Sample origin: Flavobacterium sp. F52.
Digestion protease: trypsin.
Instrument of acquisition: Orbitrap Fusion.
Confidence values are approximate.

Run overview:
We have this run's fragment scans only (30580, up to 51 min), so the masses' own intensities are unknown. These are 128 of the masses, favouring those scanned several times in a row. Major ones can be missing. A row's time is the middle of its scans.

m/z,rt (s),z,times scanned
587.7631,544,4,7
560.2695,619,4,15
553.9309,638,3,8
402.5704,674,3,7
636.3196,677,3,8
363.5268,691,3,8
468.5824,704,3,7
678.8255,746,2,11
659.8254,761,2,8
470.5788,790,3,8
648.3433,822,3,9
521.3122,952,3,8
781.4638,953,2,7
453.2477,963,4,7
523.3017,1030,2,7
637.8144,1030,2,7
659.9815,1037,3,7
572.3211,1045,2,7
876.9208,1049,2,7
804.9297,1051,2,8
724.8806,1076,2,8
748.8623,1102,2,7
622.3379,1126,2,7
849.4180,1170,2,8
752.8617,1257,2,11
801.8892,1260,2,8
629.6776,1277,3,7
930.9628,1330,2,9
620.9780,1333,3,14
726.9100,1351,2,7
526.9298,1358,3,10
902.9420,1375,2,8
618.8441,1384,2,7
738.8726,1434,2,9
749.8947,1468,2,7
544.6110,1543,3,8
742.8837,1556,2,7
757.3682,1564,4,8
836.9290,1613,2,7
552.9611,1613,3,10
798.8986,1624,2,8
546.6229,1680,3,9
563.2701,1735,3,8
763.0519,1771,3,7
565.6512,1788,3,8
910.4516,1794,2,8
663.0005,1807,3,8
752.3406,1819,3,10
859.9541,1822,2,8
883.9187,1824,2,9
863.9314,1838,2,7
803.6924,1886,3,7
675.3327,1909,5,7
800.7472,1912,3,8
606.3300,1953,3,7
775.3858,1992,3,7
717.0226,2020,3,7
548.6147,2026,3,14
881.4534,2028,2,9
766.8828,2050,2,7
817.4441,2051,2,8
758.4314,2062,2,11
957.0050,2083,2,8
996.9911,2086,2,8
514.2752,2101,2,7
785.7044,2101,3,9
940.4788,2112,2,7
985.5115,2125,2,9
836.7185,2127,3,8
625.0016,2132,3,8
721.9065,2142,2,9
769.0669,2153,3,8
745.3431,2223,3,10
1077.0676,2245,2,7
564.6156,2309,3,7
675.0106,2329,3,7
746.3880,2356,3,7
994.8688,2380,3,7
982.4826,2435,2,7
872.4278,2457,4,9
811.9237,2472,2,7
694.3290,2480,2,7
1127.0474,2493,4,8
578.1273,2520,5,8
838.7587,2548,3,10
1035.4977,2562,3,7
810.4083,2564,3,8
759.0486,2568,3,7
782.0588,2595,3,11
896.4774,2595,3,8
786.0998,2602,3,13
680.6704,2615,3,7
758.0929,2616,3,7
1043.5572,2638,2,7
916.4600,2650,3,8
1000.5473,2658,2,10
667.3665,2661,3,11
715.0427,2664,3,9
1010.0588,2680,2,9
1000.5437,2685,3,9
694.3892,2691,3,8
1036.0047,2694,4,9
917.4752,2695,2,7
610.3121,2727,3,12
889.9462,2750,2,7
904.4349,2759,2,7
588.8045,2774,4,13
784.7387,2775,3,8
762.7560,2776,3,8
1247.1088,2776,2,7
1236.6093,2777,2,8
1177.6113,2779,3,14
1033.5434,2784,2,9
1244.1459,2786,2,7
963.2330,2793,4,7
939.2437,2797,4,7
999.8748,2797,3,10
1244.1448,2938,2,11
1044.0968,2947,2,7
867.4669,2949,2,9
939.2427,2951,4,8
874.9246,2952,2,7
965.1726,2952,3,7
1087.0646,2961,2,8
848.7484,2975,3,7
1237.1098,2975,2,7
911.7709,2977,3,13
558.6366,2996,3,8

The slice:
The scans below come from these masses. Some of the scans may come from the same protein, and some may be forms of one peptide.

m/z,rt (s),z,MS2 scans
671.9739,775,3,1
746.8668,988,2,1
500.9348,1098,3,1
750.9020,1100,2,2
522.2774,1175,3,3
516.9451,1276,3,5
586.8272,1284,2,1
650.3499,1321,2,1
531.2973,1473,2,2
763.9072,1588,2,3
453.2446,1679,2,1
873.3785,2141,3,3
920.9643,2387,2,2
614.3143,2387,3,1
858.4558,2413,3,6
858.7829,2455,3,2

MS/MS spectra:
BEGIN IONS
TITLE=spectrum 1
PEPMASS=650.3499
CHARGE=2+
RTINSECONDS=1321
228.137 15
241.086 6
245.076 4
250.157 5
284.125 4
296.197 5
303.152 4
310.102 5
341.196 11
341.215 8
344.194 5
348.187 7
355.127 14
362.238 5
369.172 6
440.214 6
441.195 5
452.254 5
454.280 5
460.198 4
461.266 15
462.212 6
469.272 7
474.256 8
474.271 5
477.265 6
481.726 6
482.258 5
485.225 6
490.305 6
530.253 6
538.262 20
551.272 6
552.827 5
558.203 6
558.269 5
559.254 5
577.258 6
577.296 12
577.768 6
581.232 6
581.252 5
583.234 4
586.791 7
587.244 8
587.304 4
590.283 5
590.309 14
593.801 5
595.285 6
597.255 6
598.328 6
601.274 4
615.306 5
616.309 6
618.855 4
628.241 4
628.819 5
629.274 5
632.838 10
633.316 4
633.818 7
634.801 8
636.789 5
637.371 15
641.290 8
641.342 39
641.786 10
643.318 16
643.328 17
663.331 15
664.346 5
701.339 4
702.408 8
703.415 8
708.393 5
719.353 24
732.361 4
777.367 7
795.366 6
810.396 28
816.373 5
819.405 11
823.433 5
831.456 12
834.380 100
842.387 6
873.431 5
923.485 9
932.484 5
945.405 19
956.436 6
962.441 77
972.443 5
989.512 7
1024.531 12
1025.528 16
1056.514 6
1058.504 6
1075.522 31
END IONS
Fragment ions:
362.238	y3
477.265	y4
663.331	y6
810.396	y7
923.485	y8
1024.531	y9
490.305	b4
637.371	b5
823.433	b7
577.296	b10^2
641.342	precursor-18^2
Proposed peptides:
  KFTLFADDKSK	99%

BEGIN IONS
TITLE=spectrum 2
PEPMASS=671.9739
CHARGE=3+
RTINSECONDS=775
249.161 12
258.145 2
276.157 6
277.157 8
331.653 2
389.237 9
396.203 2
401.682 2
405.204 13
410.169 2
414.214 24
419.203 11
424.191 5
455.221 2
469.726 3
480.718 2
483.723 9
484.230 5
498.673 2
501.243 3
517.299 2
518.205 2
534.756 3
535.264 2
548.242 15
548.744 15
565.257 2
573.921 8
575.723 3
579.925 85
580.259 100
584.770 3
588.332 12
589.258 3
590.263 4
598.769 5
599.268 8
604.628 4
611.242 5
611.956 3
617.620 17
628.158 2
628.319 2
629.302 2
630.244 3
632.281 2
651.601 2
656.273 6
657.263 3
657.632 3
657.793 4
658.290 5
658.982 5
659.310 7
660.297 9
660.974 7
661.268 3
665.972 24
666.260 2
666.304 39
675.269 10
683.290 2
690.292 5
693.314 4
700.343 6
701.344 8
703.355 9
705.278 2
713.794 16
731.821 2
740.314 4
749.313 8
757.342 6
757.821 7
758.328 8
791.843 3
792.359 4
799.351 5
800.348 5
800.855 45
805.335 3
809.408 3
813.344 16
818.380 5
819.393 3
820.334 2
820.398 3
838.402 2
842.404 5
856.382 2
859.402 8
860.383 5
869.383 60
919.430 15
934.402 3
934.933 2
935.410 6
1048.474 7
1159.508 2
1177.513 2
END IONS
Fragment ions:
276.157	y2
389.237	y3
517.299	y4
588.332	y5
703.355	y6
818.380	y7
919.430	y8
1048.474	y9
1177.513	y10
589.258	y10^2
657.793	y11^2
693.314	y12^2
757.342	y13^2
800.855	y14^2
869.383	y15^2
579.925	y15^3
617.620	y16^3
277.157	b2
414.214	b3
501.243	b4
629.302	b5
700.343	b6
419.203	b7^2
483.723	b8^2
548.242	b9^2
598.769	b10^2
656.273	b11^2
713.794	b12^2
749.313	b13^2
813.344	b14^2
934.402	b16^2
258.145	y2-18
1159.508	y10-18
580.259	y10-18^2
791.843	y14-18^2
860.383	y15-18^2
396.203	b3-18
819.393	b7-18
590.263	b10-17^2
705.278	b12-17^2
740.314	b13-18^2
249.161	a2
665.972	precursor-18^3
666.304	precursor-17^3
424.191	int. HSQA
548.744	b9^2 isotope
658.290	y11^2 isotope
820.398	b7-18 isotope
Proposed peptides:
  YLHSQAHEETDDAQIEK	99%

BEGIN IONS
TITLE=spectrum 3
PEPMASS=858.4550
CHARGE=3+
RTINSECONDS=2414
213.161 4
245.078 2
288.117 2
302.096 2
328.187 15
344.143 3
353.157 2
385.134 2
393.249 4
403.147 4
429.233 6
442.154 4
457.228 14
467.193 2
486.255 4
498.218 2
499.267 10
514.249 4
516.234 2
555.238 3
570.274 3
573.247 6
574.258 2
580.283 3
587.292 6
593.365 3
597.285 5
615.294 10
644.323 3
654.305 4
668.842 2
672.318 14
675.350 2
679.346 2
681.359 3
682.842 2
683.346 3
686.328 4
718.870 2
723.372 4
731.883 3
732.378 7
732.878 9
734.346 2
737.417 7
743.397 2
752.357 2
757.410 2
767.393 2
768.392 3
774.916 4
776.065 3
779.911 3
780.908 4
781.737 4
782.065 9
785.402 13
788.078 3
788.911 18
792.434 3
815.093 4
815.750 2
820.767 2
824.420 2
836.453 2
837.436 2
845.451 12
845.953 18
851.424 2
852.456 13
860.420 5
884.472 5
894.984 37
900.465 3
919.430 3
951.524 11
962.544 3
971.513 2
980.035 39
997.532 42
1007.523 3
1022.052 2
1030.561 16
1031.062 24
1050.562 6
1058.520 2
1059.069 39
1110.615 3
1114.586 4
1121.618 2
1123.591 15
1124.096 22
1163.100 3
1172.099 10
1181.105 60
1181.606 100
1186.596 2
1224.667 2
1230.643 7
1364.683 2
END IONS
Fragment ions:
393.249	y3
593.365	y5
737.417	y7
997.532	y9
499.267	y9^2
1110.615	y10
1224.667	y11
681.359	y12^2
731.883	y13^2
845.451	y15^2
894.984	y16^2
951.524	y17^2
980.035	y18^2
1030.561	y19^2
1059.069	y20^2
1123.591	y21^2
1181.105	y22^2
1230.643	y23^2
213.161	b2
328.187	b3
457.228	b4
514.249	b5
615.294	b6
672.318	b7
785.402	b8
884.472	b9
675.350	b13^2
732.378	b14^2
788.911	b15^2
837.436	b16^2
971.513	y18-17^2
1022.052	y19-17^2
1050.562	y20-17^2
1114.586	y21-18^2
1172.099	y22-18^2
597.285	b6-18
654.305	b7-18
767.393	b8-18
723.372	b14-18^2
779.911	b15-18^2
429.233	a4
486.255	a5
644.323	a7
757.410	a8
852.456	precursor-18^3
245.078	int. DE
288.117	int. EGT
302.096	int. DEG
344.143	int. VDE
353.157	int. NTH
403.147	int. DEGT
732.878	b14^2 isotope
845.953	y15^2 isotope
1031.062	y19^2 isotope
1124.096	y21^2 isotope
1181.606	y22^2 isotope
Proposed peptides:
  LVDEGTGIVLNTHNIPYGSSIFVK	99%

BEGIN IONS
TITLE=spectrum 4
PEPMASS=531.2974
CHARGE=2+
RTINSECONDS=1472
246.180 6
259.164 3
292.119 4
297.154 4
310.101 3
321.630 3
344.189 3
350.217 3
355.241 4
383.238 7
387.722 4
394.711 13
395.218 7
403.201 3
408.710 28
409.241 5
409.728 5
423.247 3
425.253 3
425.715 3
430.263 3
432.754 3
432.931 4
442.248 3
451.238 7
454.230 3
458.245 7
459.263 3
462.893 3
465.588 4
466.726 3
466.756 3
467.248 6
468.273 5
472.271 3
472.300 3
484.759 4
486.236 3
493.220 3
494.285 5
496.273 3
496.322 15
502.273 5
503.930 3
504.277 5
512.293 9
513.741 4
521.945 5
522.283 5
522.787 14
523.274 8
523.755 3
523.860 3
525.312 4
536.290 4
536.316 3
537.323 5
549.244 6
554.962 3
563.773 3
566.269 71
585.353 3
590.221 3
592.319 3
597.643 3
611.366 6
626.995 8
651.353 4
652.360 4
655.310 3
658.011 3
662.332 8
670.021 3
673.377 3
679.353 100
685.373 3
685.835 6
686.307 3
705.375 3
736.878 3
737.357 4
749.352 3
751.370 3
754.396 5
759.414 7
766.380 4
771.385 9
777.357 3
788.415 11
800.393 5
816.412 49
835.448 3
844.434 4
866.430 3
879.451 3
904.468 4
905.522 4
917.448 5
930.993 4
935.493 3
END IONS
Fragment ions:
246.180	y2
383.238	y3
496.322	y4
451.238	b3
566.269	b4
679.353	b5
816.412	b6
408.710	b6^2
458.245	b7^2
549.244	b4-17
662.332	b5-17
423.247	a3
651.353	a5
788.415	a6
522.787	precursor-17^2
350.217	int. LHV
Proposed peptides:
  RFFDLHVK	99%
Protein: Dps family ferritin (NU08_0358, A0A444W4W5, Flavobacterium anhuiense)

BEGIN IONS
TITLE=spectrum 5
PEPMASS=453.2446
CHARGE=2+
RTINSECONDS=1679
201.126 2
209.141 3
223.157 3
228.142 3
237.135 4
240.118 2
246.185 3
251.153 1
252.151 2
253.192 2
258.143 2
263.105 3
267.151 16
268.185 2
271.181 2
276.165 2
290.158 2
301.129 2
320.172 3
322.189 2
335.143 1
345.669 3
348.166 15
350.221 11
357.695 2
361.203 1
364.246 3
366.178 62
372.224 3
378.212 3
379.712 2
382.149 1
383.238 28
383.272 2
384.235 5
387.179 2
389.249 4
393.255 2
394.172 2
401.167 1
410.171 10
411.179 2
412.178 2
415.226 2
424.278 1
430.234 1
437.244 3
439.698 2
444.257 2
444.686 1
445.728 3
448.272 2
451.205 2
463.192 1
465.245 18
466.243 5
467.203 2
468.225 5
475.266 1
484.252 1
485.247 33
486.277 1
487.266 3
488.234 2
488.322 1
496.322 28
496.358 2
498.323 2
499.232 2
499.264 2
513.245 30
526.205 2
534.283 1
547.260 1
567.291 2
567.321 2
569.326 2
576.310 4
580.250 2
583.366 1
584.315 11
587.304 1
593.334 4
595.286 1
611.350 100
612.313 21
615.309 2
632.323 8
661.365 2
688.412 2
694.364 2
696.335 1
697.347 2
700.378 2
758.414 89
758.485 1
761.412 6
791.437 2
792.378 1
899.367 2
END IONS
Compared with scan 4, this peptide measures about 156.11 Da lighter. The peaks in common include that scan's y3 and y4. Moved by the same mass: scan 4's b4 to 410.171 (b3 here).
Fragment ions:
383.238	y3
496.322	y4
611.350	y5
758.414	y6
379.712	y6^2
410.171	b3
593.334	y5-18
267.151	a2
209.141	int. HV-28
237.135	int. HV
366.178	int. DLH
465.245	int. DLHV
513.245	int. FDLH
Proposed peptides:
  FFDLHVK	99%
Protein: Dps family ferritin (NU08_0358, A0A444W4W5, Flavobacterium anhuiense)

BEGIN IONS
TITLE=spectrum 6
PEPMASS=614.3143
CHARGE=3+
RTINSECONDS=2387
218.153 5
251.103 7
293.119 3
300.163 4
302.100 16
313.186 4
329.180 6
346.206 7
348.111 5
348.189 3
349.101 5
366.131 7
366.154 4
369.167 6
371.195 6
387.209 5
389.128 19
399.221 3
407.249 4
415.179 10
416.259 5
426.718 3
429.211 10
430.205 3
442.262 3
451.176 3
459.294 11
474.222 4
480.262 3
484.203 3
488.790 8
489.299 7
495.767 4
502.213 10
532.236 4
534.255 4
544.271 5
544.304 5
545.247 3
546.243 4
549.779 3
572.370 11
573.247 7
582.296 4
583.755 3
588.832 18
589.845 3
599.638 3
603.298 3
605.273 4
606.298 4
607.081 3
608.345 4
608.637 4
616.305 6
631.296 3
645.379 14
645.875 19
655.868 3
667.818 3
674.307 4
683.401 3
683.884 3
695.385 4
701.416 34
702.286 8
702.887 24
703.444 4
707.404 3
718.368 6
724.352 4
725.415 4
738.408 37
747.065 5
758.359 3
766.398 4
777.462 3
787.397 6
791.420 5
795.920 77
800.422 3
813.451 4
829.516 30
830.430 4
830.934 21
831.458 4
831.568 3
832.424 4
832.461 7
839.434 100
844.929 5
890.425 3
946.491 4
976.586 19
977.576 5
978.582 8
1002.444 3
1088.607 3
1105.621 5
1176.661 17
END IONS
Fragment ions:
218.153	y2
346.206	y3
459.294	y4
572.370	y5
701.416	y6
829.516	y7
976.586	y8
488.790	y8^2
1105.621	y9
1176.661	y10
588.832	y10^2
645.379	y11^2
702.887	y12^2
738.408	y13^2
795.920	y14^2
839.434	y15^2
251.103	b2
366.131	b3
329.180	y3-17
442.262	y4-17
683.401	y6-18
1088.607	y9-17
544.304	y9-18^2
787.397	y14-17^2
830.430	y15-18^2
830.934	y15-17^2
608.637	precursor-17^3
302.100	int. DAD
313.186	int. IQA
389.128	int. SDAD
415.179	int. DADL
534.255	int. EFKE
645.875	y11^2 isotope
Proposed peptides:
  YSDADLAEFKEIIQAK	99%
Protein: DnaK suppressor protein (yocK, A0A1G5CMW6, Flavobacterium anhuiense)

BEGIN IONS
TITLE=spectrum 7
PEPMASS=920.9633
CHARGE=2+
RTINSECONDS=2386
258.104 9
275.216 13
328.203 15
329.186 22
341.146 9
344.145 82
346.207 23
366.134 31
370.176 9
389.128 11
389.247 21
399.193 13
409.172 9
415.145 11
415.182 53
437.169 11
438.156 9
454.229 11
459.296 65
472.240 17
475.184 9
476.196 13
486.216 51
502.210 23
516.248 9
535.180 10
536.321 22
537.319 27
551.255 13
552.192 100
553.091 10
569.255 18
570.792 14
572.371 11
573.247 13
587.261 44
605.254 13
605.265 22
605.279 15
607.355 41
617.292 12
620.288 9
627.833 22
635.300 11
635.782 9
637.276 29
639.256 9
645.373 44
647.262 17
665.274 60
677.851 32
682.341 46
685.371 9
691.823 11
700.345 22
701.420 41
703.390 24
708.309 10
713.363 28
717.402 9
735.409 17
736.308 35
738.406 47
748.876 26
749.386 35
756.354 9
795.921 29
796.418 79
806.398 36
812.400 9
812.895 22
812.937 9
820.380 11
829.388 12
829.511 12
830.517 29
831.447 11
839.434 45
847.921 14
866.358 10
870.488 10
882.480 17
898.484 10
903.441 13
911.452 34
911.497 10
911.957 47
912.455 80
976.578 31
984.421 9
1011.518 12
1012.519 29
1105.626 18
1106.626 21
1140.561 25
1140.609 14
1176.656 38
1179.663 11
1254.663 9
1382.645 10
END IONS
The same neutral mass as scan 6, in a different charge state and at about the same time. Recurring here: scan 6's y7, y8, y9, y10, y11^2, y13^2, y14^2 and y15^2.
Fragment ions:
346.207	y3
459.296	y4
572.371	y5
701.420	y6
829.511	y7
976.578	y8
1105.626	y9
1176.656	y10
645.373	y11^2
738.406	y13^2
795.921	y14^2
839.434	y15^2
366.134	b3
437.169	b4
552.192	b5
665.274	b6
736.308	b7
1382.645	b12
691.823	b12^2
812.400	b14^2
847.921	b15^2
329.186	y3-17
647.262	b6-18
409.172	a4
637.276	a6
911.957	precursor-18^2
912.455	precursor-17^2
389.128	int. SDAD
1106.626	y9 isotope
Proposed peptides:
  YSDADLAEFKEIIQAK	99%
Protein: DnaK suppressor protein (yocK, A0A1G5CMW6, Flavobacterium anhuiense)
Further peaks fit a co-eluting peptide: DLDAATLEEFQAFNKK, charge 2, m/z 920.46; its peaks: b3 344.145, y3 389.247, b4 415.182, b5 486.216, y4 536.321, b6 587.261, y5 607.355, b7 700.345, y6 735.409, b8 829.388, y7 882.480, y8 1011.518, y9 1140.561

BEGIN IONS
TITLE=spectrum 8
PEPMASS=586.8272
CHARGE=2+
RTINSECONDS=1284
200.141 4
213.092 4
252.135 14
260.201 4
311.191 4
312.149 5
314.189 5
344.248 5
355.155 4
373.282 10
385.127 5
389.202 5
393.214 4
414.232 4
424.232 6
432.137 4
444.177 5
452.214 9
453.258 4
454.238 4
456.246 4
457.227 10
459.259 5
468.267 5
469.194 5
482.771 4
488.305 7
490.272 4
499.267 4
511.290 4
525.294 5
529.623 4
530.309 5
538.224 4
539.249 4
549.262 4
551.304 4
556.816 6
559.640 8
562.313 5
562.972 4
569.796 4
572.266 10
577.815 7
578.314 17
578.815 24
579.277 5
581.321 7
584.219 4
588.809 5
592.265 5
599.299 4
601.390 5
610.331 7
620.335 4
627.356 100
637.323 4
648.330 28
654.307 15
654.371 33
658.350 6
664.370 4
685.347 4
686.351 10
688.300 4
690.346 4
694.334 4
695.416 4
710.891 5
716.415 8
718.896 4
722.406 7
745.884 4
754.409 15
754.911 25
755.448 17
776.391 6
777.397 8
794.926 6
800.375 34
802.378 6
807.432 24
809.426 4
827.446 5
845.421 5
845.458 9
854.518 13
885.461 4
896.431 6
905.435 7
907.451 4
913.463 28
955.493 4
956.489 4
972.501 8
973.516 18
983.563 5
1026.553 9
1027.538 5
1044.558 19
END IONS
Fragment ions:
260.201	y2
373.282	y3
488.305	y4
601.390	y5
716.415	y6
845.458	y7
973.516	y8
1044.558	y9
200.141	b2
572.266	b5
685.347	b6
800.375	b7
913.463	b8
457.227	b8^2
1026.553	b9
827.446	y7-18
414.232	y7-18^2
955.493	y8-18
956.489	y8-17
1027.538	y9-17
896.431	b8-17
885.461	a8
577.815	precursor-18^2
578.314	precursor-17^2
578.815	precursor-17^2 isotope
Proposed peptides:
  KAQEDLDLIK	99%
Protein: DnaK suppressor protein (yocK, A0A1G5CMW6, Flavobacterium anhuiense)

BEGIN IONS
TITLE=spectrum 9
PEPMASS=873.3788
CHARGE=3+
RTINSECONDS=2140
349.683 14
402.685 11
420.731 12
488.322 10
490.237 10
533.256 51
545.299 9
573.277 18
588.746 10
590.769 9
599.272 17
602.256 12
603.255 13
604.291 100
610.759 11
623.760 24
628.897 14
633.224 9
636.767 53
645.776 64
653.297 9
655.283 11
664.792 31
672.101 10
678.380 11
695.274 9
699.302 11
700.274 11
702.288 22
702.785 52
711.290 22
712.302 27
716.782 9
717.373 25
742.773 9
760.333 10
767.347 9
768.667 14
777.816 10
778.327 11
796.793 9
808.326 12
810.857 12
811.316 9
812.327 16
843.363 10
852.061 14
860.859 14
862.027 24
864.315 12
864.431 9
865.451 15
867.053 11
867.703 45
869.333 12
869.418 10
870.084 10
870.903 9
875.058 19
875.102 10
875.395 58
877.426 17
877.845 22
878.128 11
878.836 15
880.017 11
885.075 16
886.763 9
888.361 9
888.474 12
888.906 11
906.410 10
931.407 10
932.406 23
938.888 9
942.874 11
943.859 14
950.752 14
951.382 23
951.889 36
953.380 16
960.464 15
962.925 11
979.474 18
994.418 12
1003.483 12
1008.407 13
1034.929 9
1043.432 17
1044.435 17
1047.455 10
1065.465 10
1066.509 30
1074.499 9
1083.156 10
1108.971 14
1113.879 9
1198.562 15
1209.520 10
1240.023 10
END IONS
Fragment ions:
533.256	y4
604.291	y5
717.373	y6
864.431	y7
979.474	y8
490.237	y8^2
1066.509	y9
599.272	y10^2
664.792	y11^2
573.277	b5
931.407	b8
602.256	b11^2
645.776	b12^2
711.290	b13^2
877.845	b16^2
951.382	b17^2
1043.432	b19^2
590.769	y10-17^2
699.302	y12-18^2
636.767	b12-18^2
702.288	b13-18^2
702.785	b13-17^2
811.316	b15-18^2
869.333	b16-17^2
942.874	b17-17^2
1034.929	b19-17^2
867.703	precursor-17^3
951.889	b17^2 isotope
Proposed peptides:
  KSDEINDEGTNSMMSDFIAEQEK	99%
Protein: a variant or close relative of Dps family ferritin (NU08_0358, A0A444W4W5, Flavobacterium anhuiense)

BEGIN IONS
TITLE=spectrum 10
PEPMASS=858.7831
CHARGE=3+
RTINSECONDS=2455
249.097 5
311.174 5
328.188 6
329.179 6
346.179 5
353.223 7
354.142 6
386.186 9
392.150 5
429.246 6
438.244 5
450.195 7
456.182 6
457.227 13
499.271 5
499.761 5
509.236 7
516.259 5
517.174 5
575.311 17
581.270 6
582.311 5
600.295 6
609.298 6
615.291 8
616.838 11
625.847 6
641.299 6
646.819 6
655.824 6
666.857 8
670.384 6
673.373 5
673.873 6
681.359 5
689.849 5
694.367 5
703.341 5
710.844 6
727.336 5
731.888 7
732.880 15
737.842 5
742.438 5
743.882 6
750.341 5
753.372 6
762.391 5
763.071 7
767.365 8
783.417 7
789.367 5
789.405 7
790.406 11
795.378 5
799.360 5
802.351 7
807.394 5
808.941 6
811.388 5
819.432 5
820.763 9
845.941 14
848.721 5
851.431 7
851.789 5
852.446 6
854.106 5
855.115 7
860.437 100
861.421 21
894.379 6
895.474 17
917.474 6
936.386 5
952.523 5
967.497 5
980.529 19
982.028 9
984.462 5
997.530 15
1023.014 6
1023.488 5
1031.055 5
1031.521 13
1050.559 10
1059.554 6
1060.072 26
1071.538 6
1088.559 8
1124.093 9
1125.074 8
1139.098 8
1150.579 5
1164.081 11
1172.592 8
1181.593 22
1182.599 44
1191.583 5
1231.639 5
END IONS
Compared with scan 3, this peptide measures about 0.98 Da heavier. Recurring here: that scan's b3, b4, b6, y9, y9^2, y12^2 and y13^2. Moved by the same mass, divided by the ion's charge: scan 3's b14^2 to 732.880, b15^2 to 789.405, y15^2 to 845.941, y16^2 to 895.474, y18^2 to 980.529.
Fragment ions:
997.530	y9
499.271	y9^2
681.359	y12^2
731.888	y13^2
845.941	y15^2
895.474	y16^2
980.529	y18^2
1031.055	y19^2
1059.554	y20^2
1124.093	y21^2
1181.593	y22^2
328.188	b3
457.227	b4
615.291	b6
732.880	b14^2
789.405	b15^2
1050.559	y20-18^2
1172.592	y22-18^2
329.179	int. GTGI
354.142	int. N[Deamidated]TH
Proposed peptides:
  LVDEGTGIVLN[Deamidated]THNIPYGSSIFVK	85%
  anything else	15%

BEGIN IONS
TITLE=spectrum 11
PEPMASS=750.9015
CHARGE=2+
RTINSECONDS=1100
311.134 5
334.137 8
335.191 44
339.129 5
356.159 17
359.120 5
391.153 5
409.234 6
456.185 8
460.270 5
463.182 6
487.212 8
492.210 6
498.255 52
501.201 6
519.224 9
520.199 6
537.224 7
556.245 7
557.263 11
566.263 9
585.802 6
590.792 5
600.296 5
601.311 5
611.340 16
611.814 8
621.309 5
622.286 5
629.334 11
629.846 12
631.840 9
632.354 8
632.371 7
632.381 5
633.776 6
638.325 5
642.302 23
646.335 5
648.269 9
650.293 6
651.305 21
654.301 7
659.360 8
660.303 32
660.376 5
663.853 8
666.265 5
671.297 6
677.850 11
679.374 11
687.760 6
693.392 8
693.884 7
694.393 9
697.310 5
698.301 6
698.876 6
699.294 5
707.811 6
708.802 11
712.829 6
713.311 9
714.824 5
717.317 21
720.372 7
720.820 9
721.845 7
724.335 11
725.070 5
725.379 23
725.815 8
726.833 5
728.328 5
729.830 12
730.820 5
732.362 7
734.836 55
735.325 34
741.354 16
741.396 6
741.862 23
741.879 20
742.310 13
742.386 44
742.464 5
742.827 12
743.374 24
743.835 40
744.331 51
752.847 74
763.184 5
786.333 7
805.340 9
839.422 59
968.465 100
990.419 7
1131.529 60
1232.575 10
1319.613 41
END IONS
Fragment ions:
659.360	y6
629.334	y11^2
693.392	y12^2
487.212	b4
600.296	b5
585.802	b10^2
621.309	b11^2
677.850	b12^2
697.310	b6-17
742.386	precursor-17^2
Proposed peptides:
  DKNELNKAEQALK	90%

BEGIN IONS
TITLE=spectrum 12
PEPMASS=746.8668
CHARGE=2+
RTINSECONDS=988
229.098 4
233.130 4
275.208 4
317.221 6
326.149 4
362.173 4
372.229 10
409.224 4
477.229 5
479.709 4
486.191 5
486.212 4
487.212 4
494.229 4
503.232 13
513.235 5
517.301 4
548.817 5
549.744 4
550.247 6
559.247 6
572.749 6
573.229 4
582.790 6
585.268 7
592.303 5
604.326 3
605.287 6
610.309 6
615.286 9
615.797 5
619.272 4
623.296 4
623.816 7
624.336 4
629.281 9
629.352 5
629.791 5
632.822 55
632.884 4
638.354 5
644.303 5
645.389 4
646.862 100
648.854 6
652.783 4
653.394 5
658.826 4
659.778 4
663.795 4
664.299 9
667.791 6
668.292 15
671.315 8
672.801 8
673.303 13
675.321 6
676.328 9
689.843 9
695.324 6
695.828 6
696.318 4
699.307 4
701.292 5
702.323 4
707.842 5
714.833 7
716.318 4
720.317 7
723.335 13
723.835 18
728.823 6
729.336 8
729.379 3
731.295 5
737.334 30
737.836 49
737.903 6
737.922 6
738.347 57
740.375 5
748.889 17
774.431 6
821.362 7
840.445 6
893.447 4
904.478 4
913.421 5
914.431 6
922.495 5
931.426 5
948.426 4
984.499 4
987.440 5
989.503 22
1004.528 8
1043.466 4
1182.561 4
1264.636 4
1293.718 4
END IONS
Fragment ions:
317.221	y3
517.301	y5
645.389	y6
774.431	y7
1004.528	y9
1264.636	y11
632.822	y11^2
689.843	y12^2
326.149	b3
623.816	y11-18^2
573.229	b5-17
701.292	b6-18
479.709	b8-18^2
738.347	precursor-17^2
362.173	int. PYT
Proposed peptides:
  NNPYTEEKAELGK	99%

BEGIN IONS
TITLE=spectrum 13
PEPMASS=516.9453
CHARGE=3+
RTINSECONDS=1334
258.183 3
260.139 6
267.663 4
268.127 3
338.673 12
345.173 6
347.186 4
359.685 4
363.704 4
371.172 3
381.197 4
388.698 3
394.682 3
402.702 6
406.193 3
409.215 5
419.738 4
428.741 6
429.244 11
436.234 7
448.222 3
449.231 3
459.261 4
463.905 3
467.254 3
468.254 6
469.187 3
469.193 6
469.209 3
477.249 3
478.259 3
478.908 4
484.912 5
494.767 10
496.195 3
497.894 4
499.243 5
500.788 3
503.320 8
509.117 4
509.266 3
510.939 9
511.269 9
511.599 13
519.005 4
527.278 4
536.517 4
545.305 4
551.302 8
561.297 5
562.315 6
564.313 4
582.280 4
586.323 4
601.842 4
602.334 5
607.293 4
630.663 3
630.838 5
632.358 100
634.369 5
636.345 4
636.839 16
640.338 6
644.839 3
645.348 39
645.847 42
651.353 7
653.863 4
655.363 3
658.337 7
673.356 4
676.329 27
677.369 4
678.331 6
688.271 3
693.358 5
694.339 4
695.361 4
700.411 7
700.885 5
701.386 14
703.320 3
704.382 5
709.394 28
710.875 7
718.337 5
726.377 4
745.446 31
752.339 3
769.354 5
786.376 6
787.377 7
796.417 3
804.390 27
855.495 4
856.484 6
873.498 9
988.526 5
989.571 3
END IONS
Fragment ions:
503.320	y4
632.358	y5
745.446	y6
873.498	y7
988.526	y8
494.767	y8^2
551.302	y9^2
601.842	y10^2
645.348	y11^2
709.394	y12^2
260.139	b2
448.222	b4
561.297	b5
676.329	b6
338.673	b6^2
804.390	b7
402.702	b7^2
258.183	y2-17
855.495	y7-18
856.484	y7-17
428.741	y7-17^2
636.345	y11-18^2
636.839	y11-17^2
700.885	y12-17^2
786.376	b7-18
787.377	b7-17
693.358	b12-17^2
510.939	precursor-18^3
511.269	precursor-17^3
511.599	precursor-17^3 isotope
645.847	y11^2 isotope
Proposed peptides:
  MKSTLDQIEDIKK	99%
Protein: Beta-carotene 15,15'-monooxygenase (BB050_02874, A0AAC9D3T1, Flavobacterium anhuiense)

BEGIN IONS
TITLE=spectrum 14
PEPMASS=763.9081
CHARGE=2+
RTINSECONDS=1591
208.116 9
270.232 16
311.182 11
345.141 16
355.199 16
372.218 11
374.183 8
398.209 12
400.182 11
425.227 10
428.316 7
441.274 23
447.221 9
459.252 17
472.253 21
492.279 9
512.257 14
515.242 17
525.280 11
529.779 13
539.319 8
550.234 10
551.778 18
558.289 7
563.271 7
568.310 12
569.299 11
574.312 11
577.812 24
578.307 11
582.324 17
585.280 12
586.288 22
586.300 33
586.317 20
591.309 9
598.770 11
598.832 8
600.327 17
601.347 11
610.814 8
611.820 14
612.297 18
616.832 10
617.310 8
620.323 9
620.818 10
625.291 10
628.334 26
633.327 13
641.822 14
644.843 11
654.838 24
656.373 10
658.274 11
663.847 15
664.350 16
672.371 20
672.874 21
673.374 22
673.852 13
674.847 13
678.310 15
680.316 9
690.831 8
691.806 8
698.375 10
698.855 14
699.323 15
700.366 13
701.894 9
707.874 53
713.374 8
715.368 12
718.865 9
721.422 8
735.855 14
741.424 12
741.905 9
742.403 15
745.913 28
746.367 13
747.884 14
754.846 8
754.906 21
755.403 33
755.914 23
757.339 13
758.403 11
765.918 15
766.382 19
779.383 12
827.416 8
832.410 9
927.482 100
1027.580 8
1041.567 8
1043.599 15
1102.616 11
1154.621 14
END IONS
Fragment ions:
472.253	y4
586.300	y5
927.482	y8
1154.621	y10
577.812	y10^2
628.334	y11^2
663.847	y12^2
600.327	b6
715.368	b7
569.299	y10-17^2
654.838	y12-18^2
698.375	y13-18^2
698.855	y13-17^2
355.199	b4-18
582.324	b6-18
754.906	precursor-18^2
755.403	precursor-17^2
664.350	y12^2 isotope
Proposed peptides:
  ISATNIDLINTSHK	99%

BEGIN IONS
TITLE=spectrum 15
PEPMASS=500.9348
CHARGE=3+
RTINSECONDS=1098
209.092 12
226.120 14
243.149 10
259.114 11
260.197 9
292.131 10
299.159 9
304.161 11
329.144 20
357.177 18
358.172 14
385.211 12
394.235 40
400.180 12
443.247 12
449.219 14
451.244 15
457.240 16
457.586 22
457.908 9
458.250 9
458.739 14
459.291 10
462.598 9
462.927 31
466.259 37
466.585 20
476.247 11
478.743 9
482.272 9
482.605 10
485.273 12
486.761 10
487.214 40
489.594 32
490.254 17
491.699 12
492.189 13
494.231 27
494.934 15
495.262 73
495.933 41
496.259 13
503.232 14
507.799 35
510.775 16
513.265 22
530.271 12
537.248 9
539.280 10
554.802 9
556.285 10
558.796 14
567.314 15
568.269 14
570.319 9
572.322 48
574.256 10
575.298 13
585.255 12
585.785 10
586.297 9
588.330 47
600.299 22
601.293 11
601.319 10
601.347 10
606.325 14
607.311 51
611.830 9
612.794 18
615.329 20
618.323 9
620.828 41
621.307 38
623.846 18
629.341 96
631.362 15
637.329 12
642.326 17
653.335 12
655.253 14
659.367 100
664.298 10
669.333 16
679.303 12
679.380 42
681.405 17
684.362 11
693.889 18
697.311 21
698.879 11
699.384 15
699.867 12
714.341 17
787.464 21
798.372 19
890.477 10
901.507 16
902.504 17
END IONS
The same neutral mass as scan 11, at another charge and at about the same time. Recurring here: scan 11's b4, b5, b11^2, y6 and y11^2.
Fragment ions:
260.197	y2
459.291	y4
588.330	y5
659.367	y6
787.464	y7
394.235	y7^2
901.507	y8
507.799	y9^2
572.322	y10^2
629.341	y11^2
462.598	y12^3
358.172	b3
487.214	b4
600.299	b5
714.341	b6
457.240	b8^2
585.785	b10^2
621.307	b11^2
570.319	y5-18
620.828	y11-17^2
226.120	b2-18
697.311	b6-17
612.794	b11-17^2
669.333	b12-17^2
494.934	precursor-18^3
495.262	precursor-17^3
329.144	int. AEQ
357.177	int. NEL
400.180	int. AEQA
485.273	int. KNEL
902.504	y8 isotope
Proposed peptides:
  DKNELNKAEQALK	99%

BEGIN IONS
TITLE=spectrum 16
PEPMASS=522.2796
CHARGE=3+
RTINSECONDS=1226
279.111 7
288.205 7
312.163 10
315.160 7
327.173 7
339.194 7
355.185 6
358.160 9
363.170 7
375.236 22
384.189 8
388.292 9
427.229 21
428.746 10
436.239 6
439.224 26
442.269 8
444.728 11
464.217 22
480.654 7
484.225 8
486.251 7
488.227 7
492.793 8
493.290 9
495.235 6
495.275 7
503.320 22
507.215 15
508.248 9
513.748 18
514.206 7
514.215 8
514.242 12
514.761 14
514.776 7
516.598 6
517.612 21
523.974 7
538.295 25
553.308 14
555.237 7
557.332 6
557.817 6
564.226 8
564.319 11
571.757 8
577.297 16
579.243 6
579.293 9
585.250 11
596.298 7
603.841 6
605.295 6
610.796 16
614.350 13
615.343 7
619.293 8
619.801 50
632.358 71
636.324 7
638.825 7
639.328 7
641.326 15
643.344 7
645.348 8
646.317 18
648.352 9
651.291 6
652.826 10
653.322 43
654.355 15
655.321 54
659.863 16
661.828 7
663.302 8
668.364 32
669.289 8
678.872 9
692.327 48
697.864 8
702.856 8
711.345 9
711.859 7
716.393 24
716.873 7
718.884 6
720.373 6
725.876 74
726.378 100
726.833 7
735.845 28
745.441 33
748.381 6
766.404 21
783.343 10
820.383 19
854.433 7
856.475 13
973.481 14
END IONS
Relative to scan 13, the neutral mass is about 16.00 Da heavier. Shared peaks include that scan's y4, y5, y6 and y11^2. Moved by the same mass: scan 13's b4 to 464.217, b5 to 577.297, b6 to 692.327, b7 to 820.383.
Fragment ions:
388.292	y3
503.320	y4
632.358	y5
745.441	y6
645.348	y11^2
363.170	b3
464.217	b4
577.297	b5
692.327	b6
820.383	b7
614.350	y5-18
615.343	y5-17
856.475	y7-17
428.746	y7-17^2
486.251	y8-17^2
516.598	precursor-17^3
358.160	int. IED
Proposed peptides:
  M[Oxidation]KSTLDQIEDIKK	99%
Protein: Beta-carotene 15,15'-monooxygenase (BB050_02874, A0AAC9D3T1, Flavobacterium anhuiense)

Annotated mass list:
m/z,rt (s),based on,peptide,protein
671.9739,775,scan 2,YLHSQAHEETDDAQIEK,-
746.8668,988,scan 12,NNPYTEEKAELGK,-
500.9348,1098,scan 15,DKNELNKAEQALK,-
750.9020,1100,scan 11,DKNELNKAEQALK,-
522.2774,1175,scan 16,M[Oxidation]KSTLDQIEDIKK,"Beta-carotene 15,15'-monooxygenase (A0AAC9D3T1)"
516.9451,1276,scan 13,MKSTLDQIEDIKK,"Beta-carotene 15,15'-monooxygenase (A0AAC9D3T1)"
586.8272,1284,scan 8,KAQEDLDLIK,yocK
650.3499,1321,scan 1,KFTLFADDKSK,-
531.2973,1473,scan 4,RFFDLHVK,Dps family ferritin (A0A444W4W5)
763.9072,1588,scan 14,ISATNIDLINTSHK,-
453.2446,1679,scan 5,FFDLHVK,Dps family ferritin (A0A444W4W5)
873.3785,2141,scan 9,KSDEINDEGTNSMMSDFIAEQEK,a variant or close relative of Dps family ferritin (A0A444W4W5)
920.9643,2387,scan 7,YSDADLAEFKEIIQAK,yocK
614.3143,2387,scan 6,YSDADLAEFKEIIQAK,yocK
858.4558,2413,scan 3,LVDEGTGIVLNTHNIPYGSSIFVK,-
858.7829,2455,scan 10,LVDEGTGIVLN[Deamidated]THNIPYGSSIFVK,-

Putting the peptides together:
- Scans 4, 5 and 9: 3 peptides of Dps family ferritin (NU08_0358, A0A444W4W5, Flavobacterium anhuiense) or of its close relatives.
- Scans 6, 7 and 8: 2 peptides of DnaK suppressor protein (yocK, A0A1G5CMW6, Flavobacterium anhuiense). These scans cover residues 8-23 and 26-35 of its 126 residues.